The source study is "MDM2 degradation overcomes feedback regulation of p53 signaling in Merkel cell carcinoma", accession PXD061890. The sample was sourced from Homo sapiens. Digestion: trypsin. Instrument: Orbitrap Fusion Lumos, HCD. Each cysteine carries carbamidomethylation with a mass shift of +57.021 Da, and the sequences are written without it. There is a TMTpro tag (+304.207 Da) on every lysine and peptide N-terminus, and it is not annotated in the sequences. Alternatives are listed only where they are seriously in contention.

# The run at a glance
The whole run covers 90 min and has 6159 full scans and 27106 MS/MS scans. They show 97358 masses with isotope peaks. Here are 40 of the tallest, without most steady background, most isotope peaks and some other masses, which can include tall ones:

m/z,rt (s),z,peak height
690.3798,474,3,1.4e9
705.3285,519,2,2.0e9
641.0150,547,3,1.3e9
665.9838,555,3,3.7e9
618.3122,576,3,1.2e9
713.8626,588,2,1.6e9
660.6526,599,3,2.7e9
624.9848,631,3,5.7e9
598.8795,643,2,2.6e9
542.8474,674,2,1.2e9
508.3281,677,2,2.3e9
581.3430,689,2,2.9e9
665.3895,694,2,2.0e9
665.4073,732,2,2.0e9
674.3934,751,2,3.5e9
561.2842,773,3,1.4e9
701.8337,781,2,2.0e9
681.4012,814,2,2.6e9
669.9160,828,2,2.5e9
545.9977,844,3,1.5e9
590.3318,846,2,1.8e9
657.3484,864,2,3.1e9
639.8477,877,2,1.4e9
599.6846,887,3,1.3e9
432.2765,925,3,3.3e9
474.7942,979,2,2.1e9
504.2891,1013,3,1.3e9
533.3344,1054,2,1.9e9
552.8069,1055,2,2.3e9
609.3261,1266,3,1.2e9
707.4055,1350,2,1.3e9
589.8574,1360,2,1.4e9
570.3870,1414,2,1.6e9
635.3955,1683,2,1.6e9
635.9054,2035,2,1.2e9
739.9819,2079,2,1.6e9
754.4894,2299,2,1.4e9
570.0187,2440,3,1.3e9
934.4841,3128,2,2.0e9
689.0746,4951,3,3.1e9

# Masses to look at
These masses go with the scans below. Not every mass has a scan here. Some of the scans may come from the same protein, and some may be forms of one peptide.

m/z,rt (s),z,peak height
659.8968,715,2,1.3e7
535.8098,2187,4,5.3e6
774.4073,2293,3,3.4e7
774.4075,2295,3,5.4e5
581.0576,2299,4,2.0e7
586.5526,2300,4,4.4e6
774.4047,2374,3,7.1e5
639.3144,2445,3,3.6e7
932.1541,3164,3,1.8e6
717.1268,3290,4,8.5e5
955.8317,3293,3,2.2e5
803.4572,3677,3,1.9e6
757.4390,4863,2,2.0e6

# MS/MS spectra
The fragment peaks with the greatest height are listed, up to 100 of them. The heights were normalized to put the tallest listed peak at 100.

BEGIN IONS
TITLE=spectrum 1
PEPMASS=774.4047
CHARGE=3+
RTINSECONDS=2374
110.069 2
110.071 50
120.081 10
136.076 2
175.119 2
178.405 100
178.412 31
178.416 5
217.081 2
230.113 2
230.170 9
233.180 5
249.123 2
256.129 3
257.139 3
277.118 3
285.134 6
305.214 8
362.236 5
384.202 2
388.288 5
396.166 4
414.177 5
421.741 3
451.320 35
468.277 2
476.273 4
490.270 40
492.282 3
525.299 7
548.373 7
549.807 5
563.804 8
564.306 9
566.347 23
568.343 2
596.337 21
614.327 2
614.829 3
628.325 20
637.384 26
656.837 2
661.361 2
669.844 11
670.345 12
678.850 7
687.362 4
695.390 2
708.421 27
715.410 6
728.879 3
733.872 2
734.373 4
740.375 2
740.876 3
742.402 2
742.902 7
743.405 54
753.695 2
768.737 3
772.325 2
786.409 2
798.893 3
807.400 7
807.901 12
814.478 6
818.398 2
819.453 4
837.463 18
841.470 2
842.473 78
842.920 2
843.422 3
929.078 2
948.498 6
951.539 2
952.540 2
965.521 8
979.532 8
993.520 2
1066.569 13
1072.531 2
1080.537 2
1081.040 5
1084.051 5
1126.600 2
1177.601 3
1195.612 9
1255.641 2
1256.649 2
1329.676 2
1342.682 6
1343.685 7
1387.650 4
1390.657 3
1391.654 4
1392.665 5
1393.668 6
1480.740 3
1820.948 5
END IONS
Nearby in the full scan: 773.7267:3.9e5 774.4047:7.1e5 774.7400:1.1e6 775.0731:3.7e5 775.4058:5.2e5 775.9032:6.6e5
Possible peptides:
1) GYAFVHFETQEAADK (very high)
Protein: Polyadenylate-binding protein 4 (PABPC4, Q13310)
Assignments: 110.07 [immonium H]; 120.08 [immonium F]; 136.08 [immonium Y]; 230.11 [int(TQ)]; 249.12 [int(FE-CO)]; 257.14 [int(HF-CO)]; 277.12 [int(FE)]; 285.13 [int(HF)]; 305.21 [intact tag]; 362.24 [b1]; 384.20 [int(FVH)]; 396.17 [int(HFE-H2O)]; 414.18 [int(HFE)]; 451.32 [y1]; 490.27 [b6^2]; 525.30 [b2]; 563.80 [b7^2]; 564.31 [b7^2+i]; 566.35 [y2]; 568.34 [a3]; 596.34 [b3]; 628.33 [b8^2]; 637.38 [y3]; 669.84 [b9-H2O^2]; 670.35 [b9-H2O^2+i]; 678.85 [b9^2]; 708.42 [y4]; 715.41 [a4]; 733.87 [b10-H2O^2]; 734.37 [b10-H2O^2+i]; 740.38 [y10^2]; 740.88 [y10^2+i]; 743.41 [b4]; 768.74 [parent-NH3^3]; 798.89 [b11-NH3^2]; 807.40 [b11^2]; 807.90 [b11^2+i]; 814.48 [a5]; 819.45 [y5-H2O]; 837.46 [y5]; 842.47 [b5]; 842.92 [b12^2]; 843.42 [b12^2+i]; 948.50 [y6-NH3]; 951.54 [a6]; 952.54 [a6+i]; 965.52 [y6]; 979.53 [b6]; 1066.57 [y7]; 1126.60 [b7]; 1177.60 [y8-H2O]; 1195.61 [y8]; 1255.64 [b8]; 1256.65 [b8+i]; 1342.68 [y9]; 1343.69 [y9+i]

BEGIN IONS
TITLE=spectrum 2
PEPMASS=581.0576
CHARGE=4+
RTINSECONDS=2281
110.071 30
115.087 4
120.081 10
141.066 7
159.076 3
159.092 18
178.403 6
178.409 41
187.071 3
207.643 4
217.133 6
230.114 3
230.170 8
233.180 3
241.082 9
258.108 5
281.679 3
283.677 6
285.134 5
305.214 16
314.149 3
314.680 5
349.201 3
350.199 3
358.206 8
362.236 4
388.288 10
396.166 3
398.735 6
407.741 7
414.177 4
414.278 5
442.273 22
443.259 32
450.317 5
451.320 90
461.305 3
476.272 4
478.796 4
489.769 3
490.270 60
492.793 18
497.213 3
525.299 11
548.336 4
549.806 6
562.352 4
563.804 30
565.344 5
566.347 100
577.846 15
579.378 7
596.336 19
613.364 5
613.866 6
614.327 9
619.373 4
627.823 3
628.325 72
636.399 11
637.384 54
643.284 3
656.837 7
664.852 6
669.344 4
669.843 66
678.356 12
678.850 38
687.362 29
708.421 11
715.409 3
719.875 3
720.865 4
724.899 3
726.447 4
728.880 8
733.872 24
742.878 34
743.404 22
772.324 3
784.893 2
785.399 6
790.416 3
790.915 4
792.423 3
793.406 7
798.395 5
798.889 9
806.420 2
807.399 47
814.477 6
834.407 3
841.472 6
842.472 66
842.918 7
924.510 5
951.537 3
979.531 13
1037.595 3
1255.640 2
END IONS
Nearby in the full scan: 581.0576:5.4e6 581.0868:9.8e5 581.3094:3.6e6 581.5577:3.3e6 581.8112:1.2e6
The same neutral mass as scan 1, in a different charge state, but 2 min earlier. Recurring here: scan 1's b8^2, b9^2, b11^2, b12^2, y1, y2, y3 and y4.
Possible peptides:
1) GYAFVHFETQEAADK (very high)
Protein: Polyadenylate-binding protein 4 (PABPC4, Q13310)
Assignments: 110.07 [immonium H]; 120.08 [immonium F]; 159.08 [int(AD-CO)]; 187.07 [int(AD)]; 230.11 [int(TQ)]; 258.11 [int(QE)]; 283.68 [y2^2]; 285.13 [int(HF)]; 305.21 [intact tag]; 362.24 [b1]; 396.17 [int(HFE-H2O)]; 414.18 [int(HFE)]; 451.32 [y1]; 490.27 [b6^2]; 525.30 [b2]; 548.34 [y2-H2O]; 563.80 [b7^2]; 566.35 [y2]; 596.34 [b3]; 619.37 [y3-H2O]; 628.33 [b8^2]; 637.38 [y3]; 669.84 [b9-H2O^2]; 678.85 [b9^2]; 708.42 [y4]; 715.41 [a4]; 733.87 [b10-H2O^2]; 742.88 [b10^2]; 743.40 [b4]; 798.40 [b11-H2O^2]; 798.89 [b11-NH3^2]; 807.40 [b11^2]; 814.48 [a5]; 834.41 [b12-NH3^2]; 842.47 [b5]; 842.92 [b12^2]; 951.54 [a6]; 979.53 [b6]; 1255.64 [b8]

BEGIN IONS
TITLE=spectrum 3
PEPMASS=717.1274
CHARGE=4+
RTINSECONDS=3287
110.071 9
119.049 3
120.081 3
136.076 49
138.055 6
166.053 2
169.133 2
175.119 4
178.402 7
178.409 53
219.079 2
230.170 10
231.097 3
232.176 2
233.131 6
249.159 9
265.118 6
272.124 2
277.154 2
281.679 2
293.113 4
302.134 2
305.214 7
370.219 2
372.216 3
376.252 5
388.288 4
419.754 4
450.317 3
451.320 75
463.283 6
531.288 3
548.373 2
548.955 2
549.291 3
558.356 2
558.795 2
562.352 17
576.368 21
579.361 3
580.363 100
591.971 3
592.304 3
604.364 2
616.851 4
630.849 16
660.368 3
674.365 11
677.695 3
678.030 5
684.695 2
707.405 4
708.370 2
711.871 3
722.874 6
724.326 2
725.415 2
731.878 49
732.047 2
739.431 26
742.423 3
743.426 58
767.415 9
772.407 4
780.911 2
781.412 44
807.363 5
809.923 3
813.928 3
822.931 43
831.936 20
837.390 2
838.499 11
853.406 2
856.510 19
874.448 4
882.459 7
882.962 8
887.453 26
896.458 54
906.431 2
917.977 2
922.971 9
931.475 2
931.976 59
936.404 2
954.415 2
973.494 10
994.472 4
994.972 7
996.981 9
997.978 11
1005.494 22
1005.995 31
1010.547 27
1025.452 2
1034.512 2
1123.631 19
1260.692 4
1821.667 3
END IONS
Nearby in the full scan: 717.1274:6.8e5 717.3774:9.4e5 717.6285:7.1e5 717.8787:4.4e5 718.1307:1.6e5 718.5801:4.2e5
Possible peptides:
1) ASLYVGDLHSDVTEAM[Oxidation]LYEK (very high)
Protein: Polyadenylate-binding protein 4 (PABPC4, Q13310)
Assignments: 110.07 [immonium H]; 136.08 [immonium Y]; 219.08 [int(AM[Oxidation])]; 231.10 [int(TE)]; 249.16 [int(LY-CO)]; 265.12 [int(YE-CO)]; 272.12 [int(VGD)]; 277.15 [int(LY)]; 281.68 [y2-H2O^2]; 293.11 [int(YE)]; 302.13 [int(SDV)]; 305.21 [intact tag]; 372.22 [y3^2]; 376.25 [b1]; 419.75 [y4-H2O^2]; 451.32 [y1]; 463.28 [b2]; 548.37 [a3]; 558.36 [b3-H2O]; 562.35 [y2-H2O]; 576.37 [b3]; 580.36 [y2]; 630.85 [b9^2]; 674.37 [b10^2]; 722.87 [b11-H2O^2]; 725.42 [y3-H2O]; 731.88 [b11^2]; 739.43 [b4]; 743.43 [y3]; 772.41 [b12-H2O^2]; 781.41 [b12^2]; 822.93 [b13-H2O^2]; 831.94 [b13^2]; 838.50 [b5]; 856.51 [y4]; 887.45 [b14-H2O^2]; 896.46 [b14^2]; 922.97 [b15-H2O^2]; 931.98 [b15^2]; 1005.49 [b16^2]; 1006.00 [y15-NH3^2]; 1010.55 [b7]; 1123.63 [b8]; 1260.69 [b9]

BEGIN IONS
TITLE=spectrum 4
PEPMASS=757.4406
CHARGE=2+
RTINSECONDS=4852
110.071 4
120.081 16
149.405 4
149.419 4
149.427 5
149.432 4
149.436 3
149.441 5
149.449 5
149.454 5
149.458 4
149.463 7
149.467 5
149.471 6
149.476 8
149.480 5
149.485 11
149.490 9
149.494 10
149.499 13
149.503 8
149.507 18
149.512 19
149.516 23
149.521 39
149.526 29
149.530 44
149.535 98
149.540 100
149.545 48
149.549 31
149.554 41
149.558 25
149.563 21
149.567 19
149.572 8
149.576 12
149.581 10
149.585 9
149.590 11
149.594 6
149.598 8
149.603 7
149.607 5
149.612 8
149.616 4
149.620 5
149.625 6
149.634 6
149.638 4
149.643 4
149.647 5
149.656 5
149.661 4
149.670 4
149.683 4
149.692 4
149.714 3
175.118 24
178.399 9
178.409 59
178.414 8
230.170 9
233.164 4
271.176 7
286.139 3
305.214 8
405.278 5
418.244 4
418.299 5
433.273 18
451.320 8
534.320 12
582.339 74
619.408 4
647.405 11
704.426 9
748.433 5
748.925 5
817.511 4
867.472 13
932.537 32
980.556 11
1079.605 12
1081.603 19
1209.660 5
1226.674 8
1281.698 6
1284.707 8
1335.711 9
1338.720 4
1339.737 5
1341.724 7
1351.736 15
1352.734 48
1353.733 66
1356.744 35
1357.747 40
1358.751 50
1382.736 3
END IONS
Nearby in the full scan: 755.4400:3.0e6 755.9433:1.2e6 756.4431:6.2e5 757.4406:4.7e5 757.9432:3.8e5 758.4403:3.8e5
Possible peptides:
1) QTIGLDFFLR (very high)
Protein: Ras-related protein Rab-28 (RAB28, P51157)
Assignments: 120.08 [immonium F]; 175.12 [y1]; 271.18 [y2-NH3]; 305.21 [intact tag]; 405.28 [a1]; 418.24 [y3-NH3]; 433.27 [b1]; 534.32 [b2]; 582.34 [y4]; 619.41 [a3]; 647.41 [b3]; 704.43 [b4]; 748.43 [parent-H2O^2]; 748.93 [parent-NH3^2]; 817.51 [b5]; 867.47 [y7]; 932.54 [b6]; 980.56 [y8]; 1079.61 [b7]; 1081.60 [y9]; 1226.67 [b8]

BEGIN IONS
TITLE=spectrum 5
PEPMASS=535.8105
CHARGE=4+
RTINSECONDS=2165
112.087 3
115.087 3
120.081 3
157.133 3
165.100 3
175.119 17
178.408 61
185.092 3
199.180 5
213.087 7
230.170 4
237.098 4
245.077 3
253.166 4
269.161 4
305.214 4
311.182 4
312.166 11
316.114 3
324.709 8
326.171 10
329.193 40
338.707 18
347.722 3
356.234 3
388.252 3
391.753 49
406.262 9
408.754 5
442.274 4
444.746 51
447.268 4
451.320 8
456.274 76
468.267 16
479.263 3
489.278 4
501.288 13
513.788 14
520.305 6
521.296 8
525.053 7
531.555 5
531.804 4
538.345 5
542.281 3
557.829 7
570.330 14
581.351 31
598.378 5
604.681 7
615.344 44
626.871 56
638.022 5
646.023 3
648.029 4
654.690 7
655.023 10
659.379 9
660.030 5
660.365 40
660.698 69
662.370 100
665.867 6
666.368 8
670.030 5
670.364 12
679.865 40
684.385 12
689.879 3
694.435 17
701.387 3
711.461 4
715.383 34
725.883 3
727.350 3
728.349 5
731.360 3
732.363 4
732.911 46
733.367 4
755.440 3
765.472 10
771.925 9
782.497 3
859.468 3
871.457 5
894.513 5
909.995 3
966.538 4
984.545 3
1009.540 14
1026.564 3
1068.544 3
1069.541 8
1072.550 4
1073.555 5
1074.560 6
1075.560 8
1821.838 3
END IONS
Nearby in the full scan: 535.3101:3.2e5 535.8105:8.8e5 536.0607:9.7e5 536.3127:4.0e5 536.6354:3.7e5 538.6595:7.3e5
Possible peptides:
1) TNRPDLIDEALLRPGR (very high)
Protein: Vesicle-fusing ATPase (NSF, P46459)
Assignments: 112.09 [immonium R-NH3]; 165.10 [y3^2]; 175.12 [y1]; 185.09 [int(PD-CO)]; 213.09 [int(PD)]; 245.08 [int(DE)]; 305.21 [intact tag]; 311.18 [y3-H2O]; 312.17 [y3-NH3]; 316.11 [int(DEA)]; 326.17 [int(PDL)]; 329.19 [y3]; 338.71 [b3^2]; 347.72 [y6-NH3^2]; 356.23 [y6^2]; 391.75 [y7^2]; 406.26 [b1]; 444.75 [b5^2]; 447.27 [y8-H2O^2]; 456.27 [y8^2]; 468.27 [y4-NH3]; 501.29 [b6^2]; 513.79 [y9^2]; 520.31 [b2]; 531.56 [parent-NH3^4]; 531.80 [parent-NH3^4+i]; 557.83 [b7^2]; 570.33 [y10^2]; 581.35 [y5-NH3]; 598.38 [y5]; 604.68 [b13^3]; 615.34 [b8^2]; 626.87 [y11^2]; 659.38 [b3-NH3]; 679.87 [b9^2]; 684.39 [y12^2]; 694.44 [y6-NH3]; 711.46 [y6]; 715.38 [b10^2]; 732.91 [y13^2]; 765.47 [y7-NH3]; 771.93 [b11^2]; 782.50 [y7]; 859.47 [y15-NH3^2]; 871.46 [b5-NH3]; 894.51 [y8-NH3]; 984.55 [b6-NH3]; 1009.54 [y9-NH3]; 1026.56 [y9]

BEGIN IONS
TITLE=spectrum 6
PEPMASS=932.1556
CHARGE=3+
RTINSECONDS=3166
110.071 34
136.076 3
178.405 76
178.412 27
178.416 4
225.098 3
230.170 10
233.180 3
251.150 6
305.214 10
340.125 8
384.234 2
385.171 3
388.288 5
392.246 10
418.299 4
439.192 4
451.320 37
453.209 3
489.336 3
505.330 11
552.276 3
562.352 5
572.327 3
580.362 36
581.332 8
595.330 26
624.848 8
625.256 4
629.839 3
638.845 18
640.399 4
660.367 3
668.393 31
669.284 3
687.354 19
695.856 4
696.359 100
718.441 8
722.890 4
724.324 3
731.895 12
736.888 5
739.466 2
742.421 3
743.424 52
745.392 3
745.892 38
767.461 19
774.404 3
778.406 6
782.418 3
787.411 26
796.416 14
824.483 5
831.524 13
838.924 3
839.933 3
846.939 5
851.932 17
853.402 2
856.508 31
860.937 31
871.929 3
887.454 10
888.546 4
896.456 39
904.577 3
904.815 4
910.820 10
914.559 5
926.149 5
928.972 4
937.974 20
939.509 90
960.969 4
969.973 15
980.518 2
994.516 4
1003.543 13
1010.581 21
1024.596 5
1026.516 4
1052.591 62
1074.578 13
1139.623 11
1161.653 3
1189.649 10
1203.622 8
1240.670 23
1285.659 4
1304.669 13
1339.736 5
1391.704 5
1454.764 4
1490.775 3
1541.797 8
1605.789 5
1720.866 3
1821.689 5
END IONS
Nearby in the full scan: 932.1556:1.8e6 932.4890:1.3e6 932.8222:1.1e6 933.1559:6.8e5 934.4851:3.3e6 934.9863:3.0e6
Compared with scan 3, this peptide measures about 71.04 Da lighter. The peaks in common include that scan's y1, y2, y3 and y4. Shifted by that mass: that scan's b2 to 392.25 (b1 here), b3 to 505.33 (b2 here), b4 to 668.39 (b3 here), b5 to 767.46 (b4 here), b7 to 939.51 (b6 here).
Possible peptides:
1) SLYVGDLHSDVTEAM[Oxidation]LYEK (very high)
Protein: Polyadenylate-binding protein 4 (PABPC4, Q13310)
Assignments: 110.07 [immonium H]; 136.08 [immonium Y]; 225.10 [int(HS)]; 251.15 [int(LH)]; 305.21 [intact tag]; 340.13 [int(HSD)]; 392.25 [b1]; 439.19 [int(HSDV)]; 451.32 [y1]; 453.21 [int(DLHS)]; 505.33 [b2]; 562.35 [y2-H2O]; 580.36 [y2]; 595.33 [b8^2]; 629.84 [b9-H2O^2]; 638.85 [b9^2]; 640.40 [a3]; 668.39 [b3]; 687.35 [b10-H2O^2]; 696.36 [b10^2]; 736.89 [b11-H2O^2]; 739.47 [a4]; 743.42 [y3]; 745.89 [b11^2]; 767.46 [b4]; 787.41 [b12-H2O^2]; 796.42 [b12^2]; 824.48 [b5]; 839.93 [y12-CH4SO^2]; 851.93 [b13-H2O^2]; 856.51 [y4]; 860.94 [b13^2]; 871.93 [y12^2]; 887.45 [b14-H2O^2]; 896.46 [b14^2]; 910.82 [parent-CH4SO^3]; 926.15 [parent-H2O^3]; 939.51 [b6]; 960.97 [b15-H2O^2]; 969.97 [b15^2]; 1003.54 [y5]; 1010.58 [y6-CH4SO]; 1024.60 [a7]; 1026.52 [b16^2]; 1052.59 [b7]; 1074.58 [y6]; 1139.62 [y7-CH4SO]; 1161.65 [a8]; 1189.65 [b8]; 1203.62 [y7]; 1240.67 [y8-CH4SO]; 1304.67 [y8]; 1339.74 [y9-CH4SO]; 1391.70 [b10]; 1454.76 [y10-CH4SO]; 1490.78 [b11]; 1541.80 [y11-CH4SO]; 1605.79 [y11]; 1720.87 [b13]

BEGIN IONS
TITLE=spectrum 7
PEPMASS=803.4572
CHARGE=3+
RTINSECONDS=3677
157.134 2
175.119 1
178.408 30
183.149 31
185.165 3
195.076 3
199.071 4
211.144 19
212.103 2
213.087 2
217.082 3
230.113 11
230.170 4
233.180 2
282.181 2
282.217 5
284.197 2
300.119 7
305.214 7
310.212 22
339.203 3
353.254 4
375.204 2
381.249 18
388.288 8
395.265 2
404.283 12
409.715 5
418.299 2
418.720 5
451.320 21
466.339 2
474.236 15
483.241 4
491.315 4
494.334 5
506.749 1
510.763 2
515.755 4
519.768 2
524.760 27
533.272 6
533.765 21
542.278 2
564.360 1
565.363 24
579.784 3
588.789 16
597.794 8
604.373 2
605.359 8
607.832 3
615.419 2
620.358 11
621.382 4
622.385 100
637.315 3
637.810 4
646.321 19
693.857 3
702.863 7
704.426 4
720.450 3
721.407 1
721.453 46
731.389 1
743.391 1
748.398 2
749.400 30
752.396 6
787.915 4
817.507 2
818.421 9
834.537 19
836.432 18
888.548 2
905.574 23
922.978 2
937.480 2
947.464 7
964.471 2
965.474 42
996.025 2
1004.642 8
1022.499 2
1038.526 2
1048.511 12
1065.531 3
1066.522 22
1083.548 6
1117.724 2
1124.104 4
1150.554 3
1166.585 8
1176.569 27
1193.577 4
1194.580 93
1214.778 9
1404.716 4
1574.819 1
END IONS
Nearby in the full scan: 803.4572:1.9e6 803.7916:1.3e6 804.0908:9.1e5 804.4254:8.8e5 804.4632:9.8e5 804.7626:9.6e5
Possible peptides:
1) VSEESETQPLVALVGNK (very high)
Protein: Ras-related protein Rab-28 (RAB28, P51157)
Assignments: 183.15 [int(PL-CO)]; 199.07 [int(SE-H2O)]; 211.14 [int(PL)]; 212.10 [int(TQ-H2O)]; 217.08 [int(SE)]; 230.11 [int(TQ)]; 284.20 [int(LVA)]; 305.21 [intact tag]; 310.21 [int(PLV)]; 339.20 [int(QPL)]; 381.25 [int(PLVA)]; 404.28 [b1]; 451.32 [y1]; 491.32 [b2]; 494.33 [int(PLVAL)]; 565.36 [y2]; 604.37 [y3-H2O]; 605.36 [y3-NH3]; 620.36 [b3]; 622.39 [y3]; 704.43 [y4-NH3]; 721.41 [a4]; 721.45 [y4]; 731.39 [b4-H2O]; 749.40 [b4]; 817.51 [y5-NH3]; 818.42 [b5-H2O]; 834.54 [y5]; 836.43 [b5]; 888.55 [y6-NH3]; 905.57 [y6]; 937.48 [a6]; 947.46 [b6-H2O]; 965.47 [b6]; 1004.64 [y7]; 1038.53 [a7]; 1048.51 [b7-H2O]; 1066.52 [b7]; 1117.72 [y8]; 1166.59 [a8]; 1176.57 [b8-H2O]; 1194.58 [b8]; 1214.78 [y9]; 1404.72 [b10]; 1574.82 [b12]

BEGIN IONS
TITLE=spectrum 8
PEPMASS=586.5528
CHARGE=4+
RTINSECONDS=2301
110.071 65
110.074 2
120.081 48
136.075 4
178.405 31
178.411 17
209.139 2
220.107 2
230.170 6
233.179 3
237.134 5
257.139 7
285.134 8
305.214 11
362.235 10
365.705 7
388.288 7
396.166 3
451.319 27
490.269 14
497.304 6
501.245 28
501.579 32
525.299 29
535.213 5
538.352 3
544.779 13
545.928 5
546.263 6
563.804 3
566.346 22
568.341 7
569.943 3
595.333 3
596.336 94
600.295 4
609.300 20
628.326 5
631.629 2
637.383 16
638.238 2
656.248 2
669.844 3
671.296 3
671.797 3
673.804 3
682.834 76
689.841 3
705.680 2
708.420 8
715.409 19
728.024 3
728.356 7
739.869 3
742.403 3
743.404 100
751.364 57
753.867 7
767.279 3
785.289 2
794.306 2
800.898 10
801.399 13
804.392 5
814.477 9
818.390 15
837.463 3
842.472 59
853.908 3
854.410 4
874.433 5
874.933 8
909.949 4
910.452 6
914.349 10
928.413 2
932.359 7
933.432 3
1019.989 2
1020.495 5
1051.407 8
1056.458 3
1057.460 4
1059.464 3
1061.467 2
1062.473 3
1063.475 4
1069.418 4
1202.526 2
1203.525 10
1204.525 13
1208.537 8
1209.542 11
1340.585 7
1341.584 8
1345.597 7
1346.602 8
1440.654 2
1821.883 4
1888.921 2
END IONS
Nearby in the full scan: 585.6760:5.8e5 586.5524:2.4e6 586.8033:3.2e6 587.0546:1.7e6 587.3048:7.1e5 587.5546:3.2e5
Possible peptides: unknown

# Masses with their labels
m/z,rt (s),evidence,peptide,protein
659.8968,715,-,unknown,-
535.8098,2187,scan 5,TNRPDLIDEALLRPGR,NSF
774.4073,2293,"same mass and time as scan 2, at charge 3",GYAFVHFETQEAADK,PABPC4
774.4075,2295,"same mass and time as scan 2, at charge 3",GYAFVHFETQEAADK,PABPC4
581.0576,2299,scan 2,GYAFVHFETQEAADK,PABPC4
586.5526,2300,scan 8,unknown,-
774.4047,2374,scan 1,GYAFVHFETQEAADK,PABPC4
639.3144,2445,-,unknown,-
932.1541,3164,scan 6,SLYVGDLHSDVTEAM[Oxidation]LYEK,PABPC4
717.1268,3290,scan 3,ASLYVGDLHSDVTEAM[Oxidation]LYEK,PABPC4
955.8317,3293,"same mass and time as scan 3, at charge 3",ASLYVGDLHSDVTEAM[Oxidation]LYEK,PABPC4
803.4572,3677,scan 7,VSEESETQPLVALVGNK,RAB28
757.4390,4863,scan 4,QTIGLDFFLR,RAB28

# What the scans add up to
- Scans 1, 2, 3 and 6: 3 peptides of Polyadenylate-binding protein 4 (PABPC4, Q13310). These scans cover residues 11-30 and 139-153 of its 644 residues.
- Scans 4 and 7: 2 peptides of Ras-related protein Rab-28 (RAB28, P51157). These scans cover residues 43-52 and 114-130 of its 221 residues.